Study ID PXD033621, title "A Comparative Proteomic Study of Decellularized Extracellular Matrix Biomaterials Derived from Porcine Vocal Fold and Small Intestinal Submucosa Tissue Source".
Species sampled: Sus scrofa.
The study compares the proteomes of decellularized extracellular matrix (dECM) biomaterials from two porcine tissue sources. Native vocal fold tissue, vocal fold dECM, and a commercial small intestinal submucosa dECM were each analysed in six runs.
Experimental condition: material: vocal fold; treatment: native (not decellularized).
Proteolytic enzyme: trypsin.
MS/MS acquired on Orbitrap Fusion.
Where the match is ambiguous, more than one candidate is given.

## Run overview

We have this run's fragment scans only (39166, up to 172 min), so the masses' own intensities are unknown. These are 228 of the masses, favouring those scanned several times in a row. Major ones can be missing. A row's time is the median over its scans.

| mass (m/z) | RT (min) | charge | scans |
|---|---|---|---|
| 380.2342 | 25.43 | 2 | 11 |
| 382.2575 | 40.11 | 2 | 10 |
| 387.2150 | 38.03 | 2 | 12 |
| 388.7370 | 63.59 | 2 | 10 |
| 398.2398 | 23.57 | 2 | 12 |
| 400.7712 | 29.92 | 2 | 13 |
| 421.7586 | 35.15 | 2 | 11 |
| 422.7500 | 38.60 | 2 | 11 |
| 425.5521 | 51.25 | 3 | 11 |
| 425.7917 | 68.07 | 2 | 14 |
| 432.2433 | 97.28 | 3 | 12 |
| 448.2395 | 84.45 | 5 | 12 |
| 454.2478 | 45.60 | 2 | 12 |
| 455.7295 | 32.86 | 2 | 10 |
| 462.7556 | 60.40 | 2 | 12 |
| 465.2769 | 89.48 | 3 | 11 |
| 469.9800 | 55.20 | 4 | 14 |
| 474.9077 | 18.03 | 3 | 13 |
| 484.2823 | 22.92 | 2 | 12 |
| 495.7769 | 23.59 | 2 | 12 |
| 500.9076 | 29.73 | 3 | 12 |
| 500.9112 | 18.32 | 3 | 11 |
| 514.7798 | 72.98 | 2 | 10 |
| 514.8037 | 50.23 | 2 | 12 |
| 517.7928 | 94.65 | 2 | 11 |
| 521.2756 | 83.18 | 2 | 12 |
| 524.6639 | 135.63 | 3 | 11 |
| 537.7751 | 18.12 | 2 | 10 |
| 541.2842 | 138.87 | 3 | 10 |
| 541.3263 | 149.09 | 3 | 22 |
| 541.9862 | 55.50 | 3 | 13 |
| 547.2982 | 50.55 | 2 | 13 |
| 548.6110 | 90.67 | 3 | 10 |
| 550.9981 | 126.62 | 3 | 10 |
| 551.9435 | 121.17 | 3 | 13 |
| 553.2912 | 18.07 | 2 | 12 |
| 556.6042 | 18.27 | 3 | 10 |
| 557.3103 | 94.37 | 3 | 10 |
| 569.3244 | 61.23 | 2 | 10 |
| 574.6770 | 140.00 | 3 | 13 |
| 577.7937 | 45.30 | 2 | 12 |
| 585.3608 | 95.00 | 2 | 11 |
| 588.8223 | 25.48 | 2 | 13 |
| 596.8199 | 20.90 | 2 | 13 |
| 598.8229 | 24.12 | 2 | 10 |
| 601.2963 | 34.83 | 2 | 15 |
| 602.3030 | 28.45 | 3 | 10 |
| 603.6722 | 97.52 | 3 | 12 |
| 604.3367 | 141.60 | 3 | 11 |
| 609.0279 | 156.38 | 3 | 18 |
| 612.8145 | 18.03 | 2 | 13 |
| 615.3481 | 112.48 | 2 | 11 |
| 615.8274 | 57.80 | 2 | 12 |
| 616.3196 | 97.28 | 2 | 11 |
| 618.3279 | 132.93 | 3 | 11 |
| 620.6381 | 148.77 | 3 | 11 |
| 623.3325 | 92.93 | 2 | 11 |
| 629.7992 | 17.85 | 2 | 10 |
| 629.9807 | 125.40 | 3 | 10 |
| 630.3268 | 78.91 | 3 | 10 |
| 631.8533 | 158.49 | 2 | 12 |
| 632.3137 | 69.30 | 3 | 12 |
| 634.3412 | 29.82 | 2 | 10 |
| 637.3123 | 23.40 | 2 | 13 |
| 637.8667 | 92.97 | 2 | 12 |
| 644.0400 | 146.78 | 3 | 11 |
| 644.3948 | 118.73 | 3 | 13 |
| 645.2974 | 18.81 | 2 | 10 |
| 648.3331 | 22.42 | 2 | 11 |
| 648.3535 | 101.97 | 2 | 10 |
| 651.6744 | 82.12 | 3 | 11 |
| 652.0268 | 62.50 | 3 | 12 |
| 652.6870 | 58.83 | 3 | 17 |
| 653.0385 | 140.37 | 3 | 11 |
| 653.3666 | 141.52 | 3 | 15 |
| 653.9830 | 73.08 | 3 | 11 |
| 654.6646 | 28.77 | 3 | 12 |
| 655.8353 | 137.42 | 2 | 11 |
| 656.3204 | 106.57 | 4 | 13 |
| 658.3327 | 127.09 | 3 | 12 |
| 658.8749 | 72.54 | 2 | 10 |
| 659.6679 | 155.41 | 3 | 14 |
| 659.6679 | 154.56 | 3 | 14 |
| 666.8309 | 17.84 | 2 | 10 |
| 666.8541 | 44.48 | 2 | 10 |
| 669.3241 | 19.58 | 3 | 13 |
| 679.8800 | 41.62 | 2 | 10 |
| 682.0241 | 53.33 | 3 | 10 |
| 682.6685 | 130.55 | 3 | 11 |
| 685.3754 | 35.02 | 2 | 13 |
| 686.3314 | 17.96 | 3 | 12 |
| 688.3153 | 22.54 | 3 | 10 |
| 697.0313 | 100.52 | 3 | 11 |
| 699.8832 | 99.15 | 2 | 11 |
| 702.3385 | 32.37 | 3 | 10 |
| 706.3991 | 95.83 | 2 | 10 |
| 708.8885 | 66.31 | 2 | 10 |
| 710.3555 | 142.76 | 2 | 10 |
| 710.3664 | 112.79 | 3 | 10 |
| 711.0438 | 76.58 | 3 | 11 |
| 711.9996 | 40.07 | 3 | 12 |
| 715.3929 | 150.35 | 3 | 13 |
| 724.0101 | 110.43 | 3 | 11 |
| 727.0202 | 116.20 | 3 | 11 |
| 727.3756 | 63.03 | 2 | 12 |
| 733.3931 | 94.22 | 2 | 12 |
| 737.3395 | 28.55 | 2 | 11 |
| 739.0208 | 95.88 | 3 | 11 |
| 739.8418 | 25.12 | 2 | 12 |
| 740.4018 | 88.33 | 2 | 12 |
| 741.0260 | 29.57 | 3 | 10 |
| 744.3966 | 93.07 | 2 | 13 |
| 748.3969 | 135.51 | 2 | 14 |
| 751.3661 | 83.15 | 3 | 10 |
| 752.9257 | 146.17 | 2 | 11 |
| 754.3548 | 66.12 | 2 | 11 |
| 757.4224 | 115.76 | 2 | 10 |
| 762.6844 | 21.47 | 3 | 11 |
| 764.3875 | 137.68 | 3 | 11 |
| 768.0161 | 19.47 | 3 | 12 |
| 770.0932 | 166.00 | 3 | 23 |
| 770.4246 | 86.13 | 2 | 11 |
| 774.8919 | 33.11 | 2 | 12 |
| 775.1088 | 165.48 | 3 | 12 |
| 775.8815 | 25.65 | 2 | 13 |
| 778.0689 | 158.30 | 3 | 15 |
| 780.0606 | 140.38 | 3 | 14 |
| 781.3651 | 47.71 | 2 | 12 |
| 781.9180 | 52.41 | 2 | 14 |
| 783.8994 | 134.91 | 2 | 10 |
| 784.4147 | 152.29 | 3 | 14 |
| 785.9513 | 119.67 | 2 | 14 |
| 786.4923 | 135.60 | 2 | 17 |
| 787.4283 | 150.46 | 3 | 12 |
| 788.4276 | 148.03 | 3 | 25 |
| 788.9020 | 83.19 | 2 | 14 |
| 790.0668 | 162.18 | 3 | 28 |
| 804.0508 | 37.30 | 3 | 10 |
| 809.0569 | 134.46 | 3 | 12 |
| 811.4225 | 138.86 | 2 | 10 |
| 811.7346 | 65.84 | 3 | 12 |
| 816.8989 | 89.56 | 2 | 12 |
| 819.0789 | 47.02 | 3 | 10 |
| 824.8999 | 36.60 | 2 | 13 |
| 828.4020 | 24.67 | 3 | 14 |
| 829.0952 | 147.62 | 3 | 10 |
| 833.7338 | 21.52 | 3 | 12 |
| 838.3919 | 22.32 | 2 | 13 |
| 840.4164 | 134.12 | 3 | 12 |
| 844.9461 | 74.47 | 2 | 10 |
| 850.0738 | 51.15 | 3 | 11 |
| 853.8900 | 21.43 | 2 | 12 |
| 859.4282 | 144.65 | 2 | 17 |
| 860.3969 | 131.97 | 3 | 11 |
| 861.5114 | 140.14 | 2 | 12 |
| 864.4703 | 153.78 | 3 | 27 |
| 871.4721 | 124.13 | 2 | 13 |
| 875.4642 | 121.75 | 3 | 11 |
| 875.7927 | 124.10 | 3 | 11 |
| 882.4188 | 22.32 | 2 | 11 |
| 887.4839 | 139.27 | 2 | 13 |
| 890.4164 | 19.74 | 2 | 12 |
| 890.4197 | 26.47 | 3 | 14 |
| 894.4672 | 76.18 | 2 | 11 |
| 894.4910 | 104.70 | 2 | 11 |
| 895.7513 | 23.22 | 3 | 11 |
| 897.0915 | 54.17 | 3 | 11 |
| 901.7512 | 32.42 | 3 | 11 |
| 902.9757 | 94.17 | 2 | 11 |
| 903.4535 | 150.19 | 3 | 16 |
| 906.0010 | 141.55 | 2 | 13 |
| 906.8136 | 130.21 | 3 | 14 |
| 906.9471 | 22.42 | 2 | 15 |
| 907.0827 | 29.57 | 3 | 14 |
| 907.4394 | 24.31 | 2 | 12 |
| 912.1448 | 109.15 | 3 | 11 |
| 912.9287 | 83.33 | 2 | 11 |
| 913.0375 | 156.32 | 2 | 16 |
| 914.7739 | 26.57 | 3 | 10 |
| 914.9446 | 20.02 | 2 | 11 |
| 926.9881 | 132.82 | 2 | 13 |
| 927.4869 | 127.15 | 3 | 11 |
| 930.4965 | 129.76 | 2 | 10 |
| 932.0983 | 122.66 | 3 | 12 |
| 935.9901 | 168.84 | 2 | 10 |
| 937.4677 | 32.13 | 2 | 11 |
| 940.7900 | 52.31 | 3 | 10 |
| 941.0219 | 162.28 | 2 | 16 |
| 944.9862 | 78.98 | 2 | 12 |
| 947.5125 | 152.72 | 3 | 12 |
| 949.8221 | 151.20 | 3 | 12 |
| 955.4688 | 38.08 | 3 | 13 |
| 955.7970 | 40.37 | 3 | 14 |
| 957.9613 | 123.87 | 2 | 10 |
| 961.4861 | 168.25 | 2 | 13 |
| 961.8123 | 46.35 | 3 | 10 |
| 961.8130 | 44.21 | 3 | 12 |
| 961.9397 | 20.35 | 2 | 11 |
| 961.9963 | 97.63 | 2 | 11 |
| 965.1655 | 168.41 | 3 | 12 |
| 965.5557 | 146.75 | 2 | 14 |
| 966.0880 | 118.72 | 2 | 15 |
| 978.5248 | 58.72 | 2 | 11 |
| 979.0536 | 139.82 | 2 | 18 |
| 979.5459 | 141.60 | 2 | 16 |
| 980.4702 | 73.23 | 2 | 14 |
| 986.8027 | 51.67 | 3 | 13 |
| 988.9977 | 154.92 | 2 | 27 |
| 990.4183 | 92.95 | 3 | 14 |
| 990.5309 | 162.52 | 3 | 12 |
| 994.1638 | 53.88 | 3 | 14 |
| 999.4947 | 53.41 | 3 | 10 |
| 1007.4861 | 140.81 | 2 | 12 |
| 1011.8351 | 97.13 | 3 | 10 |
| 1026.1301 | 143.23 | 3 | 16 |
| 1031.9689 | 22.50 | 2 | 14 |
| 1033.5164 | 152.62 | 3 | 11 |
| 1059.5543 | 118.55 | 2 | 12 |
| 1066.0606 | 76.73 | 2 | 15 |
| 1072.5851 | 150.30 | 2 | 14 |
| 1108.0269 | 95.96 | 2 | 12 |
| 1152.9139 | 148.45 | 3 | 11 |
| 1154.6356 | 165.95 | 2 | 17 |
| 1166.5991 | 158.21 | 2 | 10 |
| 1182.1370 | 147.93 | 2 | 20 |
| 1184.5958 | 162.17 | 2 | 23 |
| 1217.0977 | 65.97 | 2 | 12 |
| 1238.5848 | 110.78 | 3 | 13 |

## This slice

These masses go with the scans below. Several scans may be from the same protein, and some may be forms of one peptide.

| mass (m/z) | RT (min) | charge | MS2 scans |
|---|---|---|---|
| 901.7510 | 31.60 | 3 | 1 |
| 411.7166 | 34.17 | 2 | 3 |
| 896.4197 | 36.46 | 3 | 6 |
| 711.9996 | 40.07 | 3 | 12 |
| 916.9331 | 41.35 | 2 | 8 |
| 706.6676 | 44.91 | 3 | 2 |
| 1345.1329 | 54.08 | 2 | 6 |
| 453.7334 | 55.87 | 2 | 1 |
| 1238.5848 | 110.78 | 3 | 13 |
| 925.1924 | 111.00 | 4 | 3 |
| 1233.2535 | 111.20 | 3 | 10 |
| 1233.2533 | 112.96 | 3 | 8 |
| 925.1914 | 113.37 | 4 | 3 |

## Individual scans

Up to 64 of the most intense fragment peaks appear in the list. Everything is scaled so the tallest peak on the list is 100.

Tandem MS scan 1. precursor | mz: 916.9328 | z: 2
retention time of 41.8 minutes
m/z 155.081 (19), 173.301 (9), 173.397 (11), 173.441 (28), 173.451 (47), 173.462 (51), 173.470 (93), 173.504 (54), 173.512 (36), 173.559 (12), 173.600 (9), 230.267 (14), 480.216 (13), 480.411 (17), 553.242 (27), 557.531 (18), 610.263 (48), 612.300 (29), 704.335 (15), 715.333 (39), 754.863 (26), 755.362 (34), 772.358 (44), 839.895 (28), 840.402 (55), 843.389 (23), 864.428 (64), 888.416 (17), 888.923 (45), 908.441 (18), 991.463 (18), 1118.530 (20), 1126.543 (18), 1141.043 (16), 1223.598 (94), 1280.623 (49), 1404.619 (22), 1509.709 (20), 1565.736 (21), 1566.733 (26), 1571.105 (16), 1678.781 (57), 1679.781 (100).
Assigned peaks: 1679.781 y18 13C; 1223.598 y13; 1678.781 y18; 840.402 y18++ 13C; 1280.623 y14; 610.263 b7; 772.358 y8; 715.333 y7; 755.362 y16++ 13C; 612.300 y13++; 839.895 y18++; 553.242 b6; 754.863 y16++; 1566.733 y17 13C; 843.389 y9; 1565.736 y17; 1118.530 b13; 155.081 b2; 1126.543 y12; 888.416 y19++
Candidate: GPP(+15.99)GPMGPP(+15.99)GLAGPP(+15.99)GESGR (70%)
Source protein: Collagen type I alpha 1 chain (COL1A1, A0A8D1NJM6), if the peptide is right

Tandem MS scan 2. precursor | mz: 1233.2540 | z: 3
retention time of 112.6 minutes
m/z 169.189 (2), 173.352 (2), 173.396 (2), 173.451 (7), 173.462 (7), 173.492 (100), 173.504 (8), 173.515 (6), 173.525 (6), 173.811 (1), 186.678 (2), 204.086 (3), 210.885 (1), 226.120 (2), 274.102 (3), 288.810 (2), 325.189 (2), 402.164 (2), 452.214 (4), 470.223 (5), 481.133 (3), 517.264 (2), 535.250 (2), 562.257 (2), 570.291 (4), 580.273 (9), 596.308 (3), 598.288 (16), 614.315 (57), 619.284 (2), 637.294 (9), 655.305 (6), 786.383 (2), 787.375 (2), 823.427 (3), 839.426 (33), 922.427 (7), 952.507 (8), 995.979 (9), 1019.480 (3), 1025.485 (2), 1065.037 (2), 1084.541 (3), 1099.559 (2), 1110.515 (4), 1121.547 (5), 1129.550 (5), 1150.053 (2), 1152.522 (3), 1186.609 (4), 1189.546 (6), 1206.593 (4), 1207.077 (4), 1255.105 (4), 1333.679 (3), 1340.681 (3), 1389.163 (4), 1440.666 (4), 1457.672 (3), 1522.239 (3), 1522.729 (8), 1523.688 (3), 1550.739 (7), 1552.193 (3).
Assigned peaks: 614.315 y5; 839.426 y7; 598.288 b7; 637.294 b8-H2O; 580.273 b7-H2O; 995.979 y18++; 1522.729 y30++ 13C; 952.507 y8; 922.427 b11; 1550.739 y31++; 1189.546 b14; 655.305 b8; 1121.547 y21++; 570.291 a7; 1186.609 y10; 1255.105 y24++; 1206.593 y23++; 1019.480 b12; 1333.679 y11; 596.308 y5-H2O; 1522.239 y30++; 274.102 b3; 517.264 y4; 402.164 b5; 325.189 internal-AGPV; 1150.053 y22++; 535.250 internal-PP(+15.99)GPP(+15.99)G; 226.120 internal-PQ
Candidate: TGDAGPVGPP(+15.99)GPP(+15.99)GPP(+15.99)GPPGPPSGGFDFSFLPQPP(+15.99)QEK (35%)
Source protein: Collagen type I alpha 1 chain (COL1A1, A0A8D1NJM6), if the peptide is right

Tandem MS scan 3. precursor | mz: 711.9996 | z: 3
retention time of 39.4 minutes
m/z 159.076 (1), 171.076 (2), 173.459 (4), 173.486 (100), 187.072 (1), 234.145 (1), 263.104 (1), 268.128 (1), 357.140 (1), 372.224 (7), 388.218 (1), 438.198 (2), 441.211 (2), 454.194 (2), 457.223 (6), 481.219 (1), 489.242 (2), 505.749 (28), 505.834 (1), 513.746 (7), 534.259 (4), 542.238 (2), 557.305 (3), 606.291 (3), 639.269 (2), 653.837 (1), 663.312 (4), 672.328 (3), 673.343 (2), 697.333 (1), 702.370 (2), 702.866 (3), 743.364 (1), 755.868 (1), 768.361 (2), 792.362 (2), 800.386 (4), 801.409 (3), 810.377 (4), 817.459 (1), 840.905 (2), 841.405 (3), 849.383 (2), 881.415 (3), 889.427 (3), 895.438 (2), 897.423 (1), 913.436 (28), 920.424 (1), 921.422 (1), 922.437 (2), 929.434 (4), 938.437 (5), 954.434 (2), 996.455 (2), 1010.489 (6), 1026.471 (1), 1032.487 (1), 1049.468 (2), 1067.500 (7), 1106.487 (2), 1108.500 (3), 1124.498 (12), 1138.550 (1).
Assigned peaks: 505.749 y11++; 913.436 y10; 1124.498 b13; 1067.500 precursor++; 372.224 y4; 1010.489 y11; 457.223 y10++; 534.259 y12++; 663.312 y15-NH3++; 800.386 y9; 557.305 y6; 889.427 y20++; 841.405 y19++ 13C; 672.328 y7; 171.076 internal-P(+15.99)G; 454.194 b5; 840.905 y19++; 849.383 b10; 1106.487 b13-H2O; 1049.468 b12-H2O; 438.198 internal-P(+15.99)GPP(+15.99)G; 792.362 b9; 895.438 y10-H2O; 996.455 b11; 743.364 y8; 187.072 b2; 268.128 internal-P(+15.99)GP; 1138.550 y13; 755.868 y17++; 357.140 b4; 159.076 a2
Candidate: GEP(+15.99)GPP(+15.99)GPAGFAGPP(+15.99)GADGQPGAK (75%)
Source protein: Collagen type I alpha 1 chain (COL1A1, A0A8D1NJM6), if the peptide is right

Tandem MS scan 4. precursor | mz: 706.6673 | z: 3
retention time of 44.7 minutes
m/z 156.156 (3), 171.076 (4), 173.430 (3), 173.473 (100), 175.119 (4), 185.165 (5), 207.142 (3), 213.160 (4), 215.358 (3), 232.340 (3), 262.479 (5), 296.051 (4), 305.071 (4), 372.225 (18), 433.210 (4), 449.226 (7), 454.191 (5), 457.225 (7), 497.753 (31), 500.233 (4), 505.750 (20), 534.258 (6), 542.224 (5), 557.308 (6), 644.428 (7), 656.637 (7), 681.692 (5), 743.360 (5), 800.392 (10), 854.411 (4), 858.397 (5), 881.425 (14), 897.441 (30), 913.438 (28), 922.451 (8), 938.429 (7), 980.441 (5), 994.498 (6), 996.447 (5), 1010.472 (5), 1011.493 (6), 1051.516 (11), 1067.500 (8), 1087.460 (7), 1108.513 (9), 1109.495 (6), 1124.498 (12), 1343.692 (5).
Assigned peaks: 497.753 y11++; 897.441 y10; 372.225 y4; 881.425 y20++; 1124.498 b13; 1051.516 y12; 800.392 y9; 1067.500 b12; 449.226 y10++; 994.498 y11; 557.308 y6; 996.447 b11; 743.360 y8; 454.191 b5
Candidate: GEP(+15.99)GPP(+15.99)GPAGFAGPPGADGQPGAK (30%) / GEP(+15.99)GPPGPAGFAGPP(+15.99)GADGQPGAK (5%)
The peaks do not settle the modification site.
Source protein: Collagen type I alpha 1 chain (COL1A1, A0A8D1NJM6), if the peptide is right

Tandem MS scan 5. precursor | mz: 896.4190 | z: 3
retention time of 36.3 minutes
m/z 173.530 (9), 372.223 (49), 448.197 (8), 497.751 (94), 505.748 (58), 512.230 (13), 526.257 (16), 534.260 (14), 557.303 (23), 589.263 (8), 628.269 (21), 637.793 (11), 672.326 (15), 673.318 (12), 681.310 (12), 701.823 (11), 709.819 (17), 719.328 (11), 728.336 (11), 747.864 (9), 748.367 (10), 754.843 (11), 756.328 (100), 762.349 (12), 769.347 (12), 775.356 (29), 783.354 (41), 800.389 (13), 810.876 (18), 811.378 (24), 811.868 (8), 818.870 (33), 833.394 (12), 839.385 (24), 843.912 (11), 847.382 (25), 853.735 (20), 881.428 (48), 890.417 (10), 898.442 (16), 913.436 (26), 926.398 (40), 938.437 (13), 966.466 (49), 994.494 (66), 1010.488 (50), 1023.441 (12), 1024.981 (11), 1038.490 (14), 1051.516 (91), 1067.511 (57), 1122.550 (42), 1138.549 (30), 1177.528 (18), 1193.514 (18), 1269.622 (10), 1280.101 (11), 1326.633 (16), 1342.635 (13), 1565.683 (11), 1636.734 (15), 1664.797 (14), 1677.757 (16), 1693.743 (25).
Assigned peaks: 756.328 b8; 505.748 y11++; 1067.511 y12; 1010.488 y11; 966.466 y22++; 372.223 y4; 881.428 y20++; 783.354 y9-NH3; 926.398 b10; 1138.549 y13; 775.356 b17++; 913.436 y10; 811.378 b18++ 13C; 839.385 b19++; 557.303 y6; 628.269 internal-P(+15.99)GDRGE; 853.735 y28+++; 810.876 b18++; 1177.528 b13; 1677.757 b19; 672.326 y7; 534.260 y12++; 1664.797 y19; 800.389 y9; 1342.635 y15; 512.230 b11++; 673.318 b15++; 1023.441 b11; 701.823 b16++; 1280.101 y28++; 728.336 a8; 637.793 b14++; 890.417 precursor-H2O+++; 589.263 b13++
Candidate: GAP(+15.99)GDRGEP(+15.99)GPPGPAGFAGPP(+15.99)GADGQPGAK (25%) / GAP(+15.99)GDRGEP(+15.99)GPP(+15.99)GPAGFAGPPGADGQPGAK (10%)
The peaks do not settle the modification site.
Source protein: Collagen type I alpha 1 chain (COL1A1, A0A8D1NJM6), if the peptide is right

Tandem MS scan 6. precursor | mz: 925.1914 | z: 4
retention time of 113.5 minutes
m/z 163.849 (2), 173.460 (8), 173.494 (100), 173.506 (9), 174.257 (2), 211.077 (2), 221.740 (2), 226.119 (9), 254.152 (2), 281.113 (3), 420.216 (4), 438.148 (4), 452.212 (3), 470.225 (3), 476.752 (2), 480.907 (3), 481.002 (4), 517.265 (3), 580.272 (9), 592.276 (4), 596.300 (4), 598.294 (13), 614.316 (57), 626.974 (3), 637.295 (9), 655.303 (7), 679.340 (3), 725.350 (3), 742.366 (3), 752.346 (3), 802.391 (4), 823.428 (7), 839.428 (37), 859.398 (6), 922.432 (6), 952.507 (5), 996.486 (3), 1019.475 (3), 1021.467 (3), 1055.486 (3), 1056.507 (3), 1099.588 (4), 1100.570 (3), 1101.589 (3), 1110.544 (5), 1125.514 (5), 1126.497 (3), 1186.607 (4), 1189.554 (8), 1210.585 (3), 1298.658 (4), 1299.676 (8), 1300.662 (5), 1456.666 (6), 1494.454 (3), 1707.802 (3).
Assigned peaks: 614.316 y5; 839.428 y7; 598.294 b7; 637.295 b8-H2O; 226.119 internal-PQ; 580.272 b7-H2O; 1189.554 b14; 655.303 b8; 1456.666 b17; 922.432 b11; 952.507 y8; 420.216 y7++; 1099.588 y9; 1186.607 y10; 596.300 y5-H2O; 1019.475 b12; 1707.802 b20; 742.366 y6; 752.346 b9; 725.350 y6-NH3; 517.265 y4; 476.752 y8++; 254.152 internal-GPV
Candidate: TGDAGPVGPP(+15.99)GPP(+15.99)GPP(+15.99)GPPGPPSGGFDFSFLPQPP(+15.99)QEK (30%)
Source protein: Collagen type I alpha 1 chain (COL1A1, A0A8D1NJM6), if the peptide is right

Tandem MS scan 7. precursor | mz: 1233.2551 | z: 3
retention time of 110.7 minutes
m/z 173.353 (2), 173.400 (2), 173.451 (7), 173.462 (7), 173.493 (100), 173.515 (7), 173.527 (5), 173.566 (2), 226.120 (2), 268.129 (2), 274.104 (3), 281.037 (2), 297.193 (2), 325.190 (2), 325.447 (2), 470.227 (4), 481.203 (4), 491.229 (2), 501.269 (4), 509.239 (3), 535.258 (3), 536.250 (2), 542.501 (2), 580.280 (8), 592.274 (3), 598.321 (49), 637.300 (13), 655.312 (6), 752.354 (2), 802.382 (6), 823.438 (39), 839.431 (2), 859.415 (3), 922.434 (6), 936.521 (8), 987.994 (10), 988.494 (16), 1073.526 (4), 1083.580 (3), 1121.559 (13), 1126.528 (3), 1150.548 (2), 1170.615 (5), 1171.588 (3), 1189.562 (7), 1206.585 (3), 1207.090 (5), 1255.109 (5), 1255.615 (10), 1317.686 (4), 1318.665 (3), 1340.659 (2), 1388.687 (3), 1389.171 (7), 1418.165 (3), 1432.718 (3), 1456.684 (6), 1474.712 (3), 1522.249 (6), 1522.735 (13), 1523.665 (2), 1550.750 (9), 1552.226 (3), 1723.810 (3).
Assigned peaks: 598.321 y5; 823.438 y7; 988.494 y18++ 13C; 637.300 b8-H2O; 1121.559 y21++; 1255.615 y24++ 13C; 987.994 y18++; 1550.750 y31++; 580.280 b7-H2O; 936.521 y8; 1189.562 b14; 922.434 b11; 1456.684 b17; 655.312 b8; 1522.249 y30++; 1255.109 y24++; 1207.090 y23++ 13C; 1170.615 y10; 501.269 y4; 481.203 b6-H2O; 1317.686 y11; 1083.580 y9; 1388.687 y27++; 535.258 internal-PP(+15.99)GPP(+15.99)G; 1206.585 y23++; 1432.718 y12; 1723.810 b20; 274.104 b3; 325.190 internal-AGPV; 226.120 internal-PQ; 752.354 b9; 268.129 internal-GPP(+15.99)
Candidate: TGDAGPVGPP(+15.99)GPP(+15.99)GPP(+15.99)GP(+15.99)PGPPSGGFDFSFLPQPPQEK (20%) / TGDAGPVGPP(+15.99)GP(+15.99)PGPP(+15.99)GPP(+15.99)GPPSGGFDFSFLPQPPQEK (20%)
The peaks do not settle the modification site.
Source protein: Collagen type I alpha 1 chain (COL1A1, A0A8D1NJM6), if the peptide is right

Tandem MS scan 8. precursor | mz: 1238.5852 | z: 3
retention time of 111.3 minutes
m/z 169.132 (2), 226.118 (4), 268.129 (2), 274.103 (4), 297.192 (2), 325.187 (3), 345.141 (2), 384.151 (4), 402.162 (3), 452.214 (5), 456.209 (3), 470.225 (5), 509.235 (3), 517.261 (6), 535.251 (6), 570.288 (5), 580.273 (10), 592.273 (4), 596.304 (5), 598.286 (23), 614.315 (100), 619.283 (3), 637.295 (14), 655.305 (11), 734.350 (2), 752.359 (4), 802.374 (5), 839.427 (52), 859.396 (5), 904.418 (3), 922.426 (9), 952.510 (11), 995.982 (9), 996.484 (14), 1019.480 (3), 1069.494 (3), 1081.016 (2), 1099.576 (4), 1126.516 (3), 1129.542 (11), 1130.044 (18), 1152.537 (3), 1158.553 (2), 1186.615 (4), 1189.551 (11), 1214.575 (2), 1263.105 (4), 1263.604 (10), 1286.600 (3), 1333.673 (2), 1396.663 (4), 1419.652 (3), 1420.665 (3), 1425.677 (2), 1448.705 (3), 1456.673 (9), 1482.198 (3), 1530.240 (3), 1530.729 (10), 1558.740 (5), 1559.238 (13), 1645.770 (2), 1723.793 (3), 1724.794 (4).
Assigned peaks: 598.286 b7; 637.295 b8-H2O; 1559.238 y31++ 13C; 655.305 b8; 580.273 b7-H2O; 1530.729 y30++ 13C; 1558.740 y31++; 570.288 a7; 384.151 b5-H2O; 752.359 b9; 274.103 b3; 402.162 b5; 1530.240 y30++; 1333.673 b16-H2O; 734.350 b9-H2O; 345.141 b4
Candidate: TGDAGPVGPPGPPGPPGPPGPPSGGFDFS(+79.97)FLPQPPQEK (30%)
Source protein: Collagen type I alpha 1 chain (COL1A1, A0A8D1NJM6), if the peptide is right

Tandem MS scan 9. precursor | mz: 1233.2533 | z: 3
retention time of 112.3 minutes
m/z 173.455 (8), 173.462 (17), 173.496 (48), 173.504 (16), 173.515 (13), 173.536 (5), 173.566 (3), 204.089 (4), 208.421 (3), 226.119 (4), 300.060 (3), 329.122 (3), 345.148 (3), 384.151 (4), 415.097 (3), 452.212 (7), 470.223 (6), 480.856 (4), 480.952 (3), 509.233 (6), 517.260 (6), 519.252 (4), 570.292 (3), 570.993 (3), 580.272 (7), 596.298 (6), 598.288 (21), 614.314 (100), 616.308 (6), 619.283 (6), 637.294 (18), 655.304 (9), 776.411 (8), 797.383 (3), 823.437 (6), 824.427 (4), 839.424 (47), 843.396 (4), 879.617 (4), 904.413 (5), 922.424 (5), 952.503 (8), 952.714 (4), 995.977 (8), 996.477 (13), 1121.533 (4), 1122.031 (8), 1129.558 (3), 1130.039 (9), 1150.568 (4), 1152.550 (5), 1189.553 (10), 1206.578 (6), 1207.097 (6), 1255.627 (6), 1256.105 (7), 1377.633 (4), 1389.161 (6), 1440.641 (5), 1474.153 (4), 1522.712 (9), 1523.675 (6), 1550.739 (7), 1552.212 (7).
Assigned peaks: 614.314 y5; 839.424 y7; 598.288 b7; 637.294 b8-H2O; 996.477 y18++ 13C; 1189.553 b14; 655.304 b8; 952.503 y8; 1122.031 y21++ 13C; 995.977 y18++; 580.272 b7-H2O; 1550.739 y31++; 517.260 y4; 596.298 y5-H2O; 1206.578 y23++; 904.413 b11-H2O; 922.424 b11; 519.252 internal-PGPP(+15.99)GP; 384.151 b5-H2O; 226.119 internal-PQ; 1121.533 y21++
Candidate: TGDAGPVGPP(+15.99)GP(+15.99)PGPP(+15.99)GPPGPPSGGFDFSFLPQPP(+15.99)QEK (20%) / TGDAGPVGP(+15.99)PGPP(+15.99)GPP(+15.99)GPPGPPSGGFDFSFLPQPP(+15.99)QEK (20%)
The peaks do not settle the modification site.
Source protein: Collagen type I alpha 1 chain (COL1A1, A0A8D1NJM6), if the peptide is right

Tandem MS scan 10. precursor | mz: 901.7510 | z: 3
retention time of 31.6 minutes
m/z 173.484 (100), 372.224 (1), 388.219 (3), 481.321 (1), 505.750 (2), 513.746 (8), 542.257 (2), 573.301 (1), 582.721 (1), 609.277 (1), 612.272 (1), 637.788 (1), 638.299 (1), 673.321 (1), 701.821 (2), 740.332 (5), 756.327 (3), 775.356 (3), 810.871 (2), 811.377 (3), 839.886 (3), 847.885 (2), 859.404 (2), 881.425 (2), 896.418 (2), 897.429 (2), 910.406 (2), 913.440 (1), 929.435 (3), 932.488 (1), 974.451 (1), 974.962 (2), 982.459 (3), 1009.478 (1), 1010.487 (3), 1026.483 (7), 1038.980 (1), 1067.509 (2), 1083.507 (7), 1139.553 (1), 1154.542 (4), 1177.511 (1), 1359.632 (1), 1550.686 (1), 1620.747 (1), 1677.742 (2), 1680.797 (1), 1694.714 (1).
Assigned peaks: 513.746 y11++; 1083.507 y12; 1026.483 y11; 740.332 b8; 1154.542 y13; 929.435 y10; 811.377 b18++ 13C; 775.356 b17++; 388.219 y4; 839.886 y19-H2O++; 982.459 y22++; 810.871 b18++; 910.406 b10; 701.821 b16++; 897.429 y20++; 1677.742 b19; 542.257 y12++; 637.788 b14++; 1177.511 b13; 573.301 y6; 612.272 internal-PGDRGE; 1620.747 b18; 673.321 b15++
Candidate: GAPGDRGEP(+15.99)GPP(+15.99)GPAGFAGPP(+15.99)GADGQP(+15.99)GAK (40%) / GAPGDRGEP(+15.99)GP(+15.99)PGPAGFAGPP(+15.99)GADGQP(+15.99)GAK (15%) / GAP(+15.99)GDRGEPGPP(+15.99)GPAGFAGPP(+15.99)GADGQP(+15.99)GAK (10%)
The peaks do not settle the modification site.
Source protein: Collagen type I alpha 1 chain (COL1A1, A0A8D1NJM6), if the peptide is right

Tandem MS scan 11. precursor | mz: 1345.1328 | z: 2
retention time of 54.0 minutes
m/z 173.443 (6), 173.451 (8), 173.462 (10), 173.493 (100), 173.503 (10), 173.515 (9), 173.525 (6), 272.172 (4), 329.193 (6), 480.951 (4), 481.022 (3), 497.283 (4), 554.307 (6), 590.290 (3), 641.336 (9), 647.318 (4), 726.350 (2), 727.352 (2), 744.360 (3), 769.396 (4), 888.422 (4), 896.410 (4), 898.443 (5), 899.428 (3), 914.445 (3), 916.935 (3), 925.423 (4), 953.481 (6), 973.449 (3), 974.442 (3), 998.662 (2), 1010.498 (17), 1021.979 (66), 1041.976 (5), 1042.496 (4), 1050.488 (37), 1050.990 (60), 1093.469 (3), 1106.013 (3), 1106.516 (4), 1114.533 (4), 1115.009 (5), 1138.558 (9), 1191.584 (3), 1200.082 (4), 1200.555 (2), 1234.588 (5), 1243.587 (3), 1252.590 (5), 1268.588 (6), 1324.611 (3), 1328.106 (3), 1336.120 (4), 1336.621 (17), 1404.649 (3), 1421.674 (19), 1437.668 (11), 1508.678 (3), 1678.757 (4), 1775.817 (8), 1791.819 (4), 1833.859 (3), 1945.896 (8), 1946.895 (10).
Assigned peaks: 1021.979 y23++; 1050.990 y24++ 13C; 1050.488 y24++; 1336.621 precursor-NH3++; 1010.498 y12; 1437.668 y16; 1946.895 y22 13C; 1138.558 y13; 641.336 y7; 1945.896 y22; 1775.817 y20; 329.193 y3; 554.307 y6; 953.481 y11; 1252.590 b14; 1234.588 b14-H2O; 1041.976 y24-NH3++; 1114.533 y25++; 1106.516 y25-NH3++ 13C; 1336.120 precursor-H2O++; 896.410 b10-H2O; 769.396 y9; 1678.757 y19; 497.283 y5; 888.422 y20++; 647.318 b7; 272.172 y2; 744.360 b8; 1324.611 y15; 916.935 y21++; 1106.013 y25-NH3++; 1833.859 b20; 914.445 b10; 973.449 y22++; 590.290 b6; 1404.649 b16-H2O; 727.352 b8-NH3; 726.350 b8-H2O
Candidate: GFSGLQGPP(+15.99)GPPGSP(+15.99)GEQGPSGASGPAGPR (40%) / GFSGLQGPP(+15.99)GPP(+15.99)GSPGEQGPSGASGPAGPR (25%) / GFSGLQGPPGPP(+15.99)GSP(+15.99)GEQGPSGASGPAGPR (5%)
The peaks do not settle the modification site.
Source protein: Collagen type I alpha 1 chain (COL1A1, A0A8D1NJM6), if the peptide is right

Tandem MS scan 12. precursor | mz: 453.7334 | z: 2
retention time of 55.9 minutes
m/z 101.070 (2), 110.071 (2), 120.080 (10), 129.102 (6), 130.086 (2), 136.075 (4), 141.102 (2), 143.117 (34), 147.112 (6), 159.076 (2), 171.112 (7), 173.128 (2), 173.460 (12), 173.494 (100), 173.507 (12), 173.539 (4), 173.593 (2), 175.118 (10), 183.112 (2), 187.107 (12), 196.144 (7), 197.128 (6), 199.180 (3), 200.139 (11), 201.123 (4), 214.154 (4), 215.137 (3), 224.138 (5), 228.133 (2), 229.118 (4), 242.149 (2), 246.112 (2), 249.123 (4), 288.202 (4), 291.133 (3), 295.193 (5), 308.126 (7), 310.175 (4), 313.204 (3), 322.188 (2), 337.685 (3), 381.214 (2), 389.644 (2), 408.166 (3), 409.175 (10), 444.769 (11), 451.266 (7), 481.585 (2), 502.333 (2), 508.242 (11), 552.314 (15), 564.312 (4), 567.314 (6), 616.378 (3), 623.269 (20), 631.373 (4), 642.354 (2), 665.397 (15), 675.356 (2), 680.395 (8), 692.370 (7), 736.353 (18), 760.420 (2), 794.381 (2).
Assigned peaks: 143.117 a2; 623.269 y5; 736.353 y6; 508.242 y4; 409.175 y3; 308.126 y2; 171.112 b2; 147.112 y1; 129.102 y1-H2O; 381.214 b4-H2O; 130.086 y1-NH3; 246.112 y4-NH3++
Candidate: GLLDVTC(+58.01)K (99%)
Source protein: S-phase kinase-associated protein 1 (SKP1, A0A8D0UTU5)

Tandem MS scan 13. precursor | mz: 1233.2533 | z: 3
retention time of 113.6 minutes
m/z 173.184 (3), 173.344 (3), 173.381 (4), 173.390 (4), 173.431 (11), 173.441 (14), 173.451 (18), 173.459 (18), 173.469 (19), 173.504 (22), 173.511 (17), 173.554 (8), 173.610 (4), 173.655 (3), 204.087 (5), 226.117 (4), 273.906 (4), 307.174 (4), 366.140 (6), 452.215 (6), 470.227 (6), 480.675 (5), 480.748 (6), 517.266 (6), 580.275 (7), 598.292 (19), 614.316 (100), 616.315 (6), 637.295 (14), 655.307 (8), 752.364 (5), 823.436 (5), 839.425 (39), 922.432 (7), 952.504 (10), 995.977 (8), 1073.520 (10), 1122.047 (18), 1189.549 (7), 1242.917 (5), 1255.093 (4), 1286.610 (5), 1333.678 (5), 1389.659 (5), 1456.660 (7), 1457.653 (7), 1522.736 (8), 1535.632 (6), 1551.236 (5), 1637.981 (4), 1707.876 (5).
Assigned peaks: 614.316 y5; 839.425 y7; 598.292 b7; 637.295 b8-H2O; 952.504 y8; 995.977 y18++; 655.307 b8; 922.432 b11; 1457.653 b17 13C; 1456.660 b17; 1189.549 b14; 580.275 b7-H2O; 517.266 y4; 1333.678 y11; 1286.610 b15; 752.364 b9; 1255.093 y24++; 226.117 internal-PQ
Candidate: TGDAGPVGPP(+15.99)GPP(+15.99)GPP(+15.99)GPPGPPSGGFDFSFLPQPP(+15.99)QEK (35%)
Source protein: Collagen type I alpha 1 chain (COL1A1, A0A8D1NJM6), if the peptide is right

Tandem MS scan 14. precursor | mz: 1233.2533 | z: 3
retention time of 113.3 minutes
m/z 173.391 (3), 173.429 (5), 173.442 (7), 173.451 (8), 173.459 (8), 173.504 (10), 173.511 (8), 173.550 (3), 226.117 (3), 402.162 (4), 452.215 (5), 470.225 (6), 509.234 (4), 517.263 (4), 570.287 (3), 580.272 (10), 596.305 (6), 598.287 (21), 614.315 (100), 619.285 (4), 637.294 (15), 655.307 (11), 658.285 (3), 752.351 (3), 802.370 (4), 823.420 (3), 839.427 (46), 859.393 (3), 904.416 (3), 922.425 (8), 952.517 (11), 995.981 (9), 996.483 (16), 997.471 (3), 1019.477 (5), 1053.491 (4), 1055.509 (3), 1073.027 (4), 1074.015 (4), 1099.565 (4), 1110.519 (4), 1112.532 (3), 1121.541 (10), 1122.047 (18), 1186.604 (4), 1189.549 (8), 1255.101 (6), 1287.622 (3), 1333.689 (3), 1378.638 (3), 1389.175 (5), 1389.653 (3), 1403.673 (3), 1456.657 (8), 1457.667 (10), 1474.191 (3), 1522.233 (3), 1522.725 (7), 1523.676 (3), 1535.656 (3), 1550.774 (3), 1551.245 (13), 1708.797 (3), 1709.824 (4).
Assigned peaks: 614.315 y5; 839.427 y7; 598.287 b7; 1122.047 y21++ 13C; 996.483 y18++ 13C; 637.294 b8-H2O; 655.307 b8; 952.517 y8; 1121.541 y21++; 580.272 b7-H2O; 1457.667 b17 13C; 995.981 y18++; 1189.549 b14; 1456.657 b17; 922.425 b11; 1522.725 y30++ 13C; 1255.101 y24++; 596.305 y5-H2O; 1019.477 b12; 1073.027 y20++; 517.263 y4; 402.162 b5; 1186.604 y10; 1099.565 y9; 1709.824 y15; 1112.532 y21-H2O++; 570.287 a7; 1522.233 y30++; 1333.689 y11; 904.416 b11-H2O; 752.351 b9; 226.117 internal-PQ
Candidate: TGDAGPVGPP(+15.99)GPP(+15.99)GPP(+15.99)GPPGPPSGGFDFSFLPQPP(+15.99)QEK (35%)
Source protein: Collagen type I alpha 1 chain (COL1A1, A0A8D1NJM6), if the peptide is right

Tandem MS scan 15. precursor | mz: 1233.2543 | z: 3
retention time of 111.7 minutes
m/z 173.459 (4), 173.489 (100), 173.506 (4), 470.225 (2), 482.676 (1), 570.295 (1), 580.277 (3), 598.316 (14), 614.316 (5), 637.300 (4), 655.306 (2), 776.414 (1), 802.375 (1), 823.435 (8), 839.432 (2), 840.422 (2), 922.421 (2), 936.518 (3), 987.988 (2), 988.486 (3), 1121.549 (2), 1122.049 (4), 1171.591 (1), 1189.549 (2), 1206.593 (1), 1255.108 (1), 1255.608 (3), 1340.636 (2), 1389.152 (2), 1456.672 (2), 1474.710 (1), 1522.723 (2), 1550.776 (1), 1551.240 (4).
Assigned peaks: 598.316 y5; 823.435 y7; 1122.049 y21++ 13C; 637.300 b8-H2O; 988.486 y18++ 13C; 1255.608 y24++ 13C; 936.518 y8; 580.277 b7-H2O; 1121.549 y21++; 987.988 y18++; 655.306 b8; 1456.672 b17; 922.421 b11; 1189.549 b14; 1206.593 y23++; 1255.108 y24++
Candidate: TGDAGPVGPP(+15.99)GPP(+15.99)GPP(+15.99)GPP(+15.99)GPPSGGFDFSFLPQPPQEK (35%)
Source protein: Collagen type I alpha 1 chain (COL1A1, A0A8D1NJM6), if the peptide is right

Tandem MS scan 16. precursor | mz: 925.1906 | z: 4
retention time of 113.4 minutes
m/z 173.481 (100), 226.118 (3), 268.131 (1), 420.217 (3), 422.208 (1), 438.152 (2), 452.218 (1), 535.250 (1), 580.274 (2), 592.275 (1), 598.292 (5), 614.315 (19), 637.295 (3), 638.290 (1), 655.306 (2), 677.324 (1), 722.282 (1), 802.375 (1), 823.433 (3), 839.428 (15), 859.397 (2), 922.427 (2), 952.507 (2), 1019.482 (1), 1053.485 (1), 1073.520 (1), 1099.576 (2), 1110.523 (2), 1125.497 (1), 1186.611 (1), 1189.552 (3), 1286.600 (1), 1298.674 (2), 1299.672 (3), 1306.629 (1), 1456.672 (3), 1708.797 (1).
Assigned peaks: 614.315 y5; 839.428 y7; 420.217 y7++; 1189.552 b14; 226.118 internal-AGP; 637.295 b8-H2O; 1456.672 b17; 952.507 y8; 655.306 b8; 1099.576 y9; 580.274 b7-H2O; 922.427 b11; 1286.600 b15; 535.250 internal-PP(+15.99)GPP(+15.99)G; 1019.482 b12; 1186.611 y10; 268.131 internal-GPP(+15.99)
Candidate: TGDAGPVGPP(+15.99)GPP(+15.99)GPP(+15.99)GPPGPPSGGFDFSFLPQP(+15.99)PQEK (35%)
Source protein: Collagen type I alpha 1 chain (COL1A1, A0A8D1NJM6), if the peptide is right

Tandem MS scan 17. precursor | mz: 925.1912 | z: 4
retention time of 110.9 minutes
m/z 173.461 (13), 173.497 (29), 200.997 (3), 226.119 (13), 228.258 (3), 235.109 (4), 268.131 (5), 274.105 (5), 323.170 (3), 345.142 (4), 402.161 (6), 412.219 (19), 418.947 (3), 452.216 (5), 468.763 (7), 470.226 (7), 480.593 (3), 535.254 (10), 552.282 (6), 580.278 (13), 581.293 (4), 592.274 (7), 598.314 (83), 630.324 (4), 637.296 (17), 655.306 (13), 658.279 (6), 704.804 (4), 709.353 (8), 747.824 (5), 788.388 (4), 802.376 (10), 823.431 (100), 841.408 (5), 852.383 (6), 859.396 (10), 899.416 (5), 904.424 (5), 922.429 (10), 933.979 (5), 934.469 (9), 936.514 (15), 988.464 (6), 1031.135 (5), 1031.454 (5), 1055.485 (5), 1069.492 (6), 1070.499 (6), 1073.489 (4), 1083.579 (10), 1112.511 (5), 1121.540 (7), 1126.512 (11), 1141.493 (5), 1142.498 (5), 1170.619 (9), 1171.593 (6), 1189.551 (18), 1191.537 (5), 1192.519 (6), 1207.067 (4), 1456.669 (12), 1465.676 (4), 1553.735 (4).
Assigned peaks: 823.431 y7; 598.314 y5; 412.219 y7++; 1189.551 b14; 637.296 b8-H2O; 936.514 y8; 226.119 internal-PQ; 655.306 b8; 580.278 b7-H2O; 1456.669 b17; 535.254 internal-PP(+15.99)GP(+15.99)PG; 1083.579 y9; 922.429 b11; 1170.619 y10; 709.353 y6-NH3; 1121.540 y21++; 468.763 y8++; 402.161 b5; 268.131 internal-GPP(+15.99); 452.216 internal-PPQE; 904.424 b11-H2O; 274.105 b3; 1553.735 b18; 345.142 b4; 235.109 internal-FS; 581.293 y5-NH3; 323.170 internal-PQP
Candidate: TGDAGPVGPP(+15.99)GP(+15.99)PGP(+15.99)PGPP(+15.99)GPPSGGFDFSFLPQPPQEK (10%) / TGDAGPVGP(+15.99)PGPP(+15.99)GP(+15.99)PGPP(+15.99)GPPSGGFDFSFLPQPPQEK (10%) / TGDAGPVGP(+15.99)PGP(+15.99)PGPP(+15.99)GPP(+15.99)GPPSGGFDFSFLPQPPQEK (10%)
The peaks do not settle the modification site.
Source protein: Collagen type I alpha 1 chain (COL1A1, A0A8D1NJM6), if the peptide is right

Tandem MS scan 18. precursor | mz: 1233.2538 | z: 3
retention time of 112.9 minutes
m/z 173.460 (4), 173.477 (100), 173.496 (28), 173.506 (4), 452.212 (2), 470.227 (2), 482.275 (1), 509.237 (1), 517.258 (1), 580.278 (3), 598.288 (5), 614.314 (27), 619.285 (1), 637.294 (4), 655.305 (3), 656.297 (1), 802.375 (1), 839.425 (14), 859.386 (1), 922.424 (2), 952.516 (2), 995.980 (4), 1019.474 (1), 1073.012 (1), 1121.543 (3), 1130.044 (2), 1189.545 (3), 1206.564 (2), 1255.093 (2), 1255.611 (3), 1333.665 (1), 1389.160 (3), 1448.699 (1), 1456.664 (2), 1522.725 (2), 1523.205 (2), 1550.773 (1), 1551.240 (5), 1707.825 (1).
Assigned peaks: 614.314 y5; 839.425 y7; 598.288 b7; 995.980 y18++; 637.294 b8-H2O; 1121.543 y21++; 1189.545 b14; 655.305 b8; 580.278 b7-H2O; 922.424 b11; 1456.664 b17; 952.516 y8; 1255.093 y24++; 1206.564 y23++; 517.258 y4; 1448.699 y12; 1073.012 y20++; 1019.474 b12; 1333.665 y11
Candidate: TGDAGPVGPP(+15.99)GPP(+15.99)GPP(+15.99)GPPGPPSGGFDFSFLPQPP(+15.99)QEK (35%)
Source protein: Collagen type I alpha 1 chain (COL1A1, A0A8D1NJM6), if the peptide is right

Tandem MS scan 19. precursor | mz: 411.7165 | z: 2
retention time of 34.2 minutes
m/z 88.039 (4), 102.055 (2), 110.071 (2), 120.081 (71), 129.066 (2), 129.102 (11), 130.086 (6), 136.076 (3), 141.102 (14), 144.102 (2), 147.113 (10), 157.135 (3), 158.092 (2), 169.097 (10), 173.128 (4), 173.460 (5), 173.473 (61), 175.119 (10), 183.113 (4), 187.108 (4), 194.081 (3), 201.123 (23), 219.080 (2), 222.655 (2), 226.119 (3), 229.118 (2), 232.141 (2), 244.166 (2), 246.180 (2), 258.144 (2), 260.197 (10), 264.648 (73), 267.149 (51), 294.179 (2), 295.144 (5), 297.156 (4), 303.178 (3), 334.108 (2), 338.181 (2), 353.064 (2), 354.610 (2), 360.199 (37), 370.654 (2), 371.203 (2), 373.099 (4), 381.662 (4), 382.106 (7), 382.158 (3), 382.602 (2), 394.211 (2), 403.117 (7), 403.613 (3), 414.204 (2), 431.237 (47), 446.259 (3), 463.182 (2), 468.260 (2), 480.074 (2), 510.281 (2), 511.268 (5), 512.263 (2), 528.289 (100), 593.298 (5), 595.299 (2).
Assigned peaks: 528.289 y6; 264.648 y6++; 120.081 imm(F); 267.149 a2; 431.237 y5; 360.199 y4; 141.102 internal-PA-CO; 175.119 y1; 169.097 internal-PA; 295.144 b2; 511.268 y6-NH3; 297.156 internal-PAGA; 303.178 y3; 226.119 internal-PAG; 338.181 y7++; 232.141 y2; 129.066 internal-AG; 158.092 y1-NH3
Candidate: FFPAGAGR (99%)
Source protein: Protein disulfide-isomerase (A0A8D0VI39)

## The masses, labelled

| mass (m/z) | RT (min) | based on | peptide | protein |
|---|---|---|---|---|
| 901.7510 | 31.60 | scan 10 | GAPGDRGEP(+15.99)GPP(+15.99)GPAGFAGPP(+15.99)GADGQP(+15.99)GAK (only a guess) | COL1A1, if the peptide is right |
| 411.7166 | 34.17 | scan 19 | FFPAGAGR | Protein disulfide-isomerase (A0A8D0VI39) |
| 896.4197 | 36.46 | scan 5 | GAP(+15.99)GDRGEP(+15.99)GPPGPAGFAGPP(+15.99)GADGQPGAK (only a guess) | COL1A1, if the peptide is right |
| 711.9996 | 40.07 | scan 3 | GEP(+15.99)GPP(+15.99)GPAGFAGPP(+15.99)GADGQPGAK (uncertain) | COL1A1, if the peptide is right |
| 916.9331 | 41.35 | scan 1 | GPP(+15.99)GPMGPP(+15.99)GLAGPP(+15.99)GESGR (uncertain) | COL1A1, if the peptide is right |
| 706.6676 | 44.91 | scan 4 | GEP(+15.99)GPP(+15.99)GPAGFAGPPGADGQPGAK (only a guess) | COL1A1, if the peptide is right |
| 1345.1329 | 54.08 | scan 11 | GFSGLQGPP(+15.99)GPPGSP(+15.99)GEQGPSGASGPAGPR (only a guess) | COL1A1, if the peptide is right |
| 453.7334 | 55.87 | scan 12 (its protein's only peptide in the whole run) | GLLDVTC(+58.01)K | SKP1 (rests on one peptide) |
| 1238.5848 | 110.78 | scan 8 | TGDAGPVGPPGPPGPPGPPGPPSGGFDFS(+79.97)FLPQPPQEK (only a guess) | COL1A1, if the peptide is right |
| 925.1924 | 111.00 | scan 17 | TGDAGPVGPP(+15.99)GP(+15.99)PGP(+15.99)PGPP(+15.99)GPPSGGFDFSFLPQPPQEK (only a guess) | COL1A1, if the peptide is right |
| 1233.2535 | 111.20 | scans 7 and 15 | TGDAGPVGPP(+15.99)GPP(+15.99)GPP(+15.99)GPP(+15.99)GPPSGGFDFSFLPQPPQEK (only a guess) | COL1A1, if the peptide is right |
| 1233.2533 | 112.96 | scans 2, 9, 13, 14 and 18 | TGDAGPVGPP(+15.99)GPP(+15.99)GPP(+15.99)GPPGPPSGGFDFSFLPQPP(+15.99)QEK (only a guess) | COL1A1, if the peptide is right |
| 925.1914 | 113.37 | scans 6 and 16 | TGDAGPVGPP(+15.99)GPP(+15.99)GPP(+15.99)GPPGPPSGGFDFSFLPQP(+15.99)PQEK (only a guess) | COL1A1, if the peptide is right |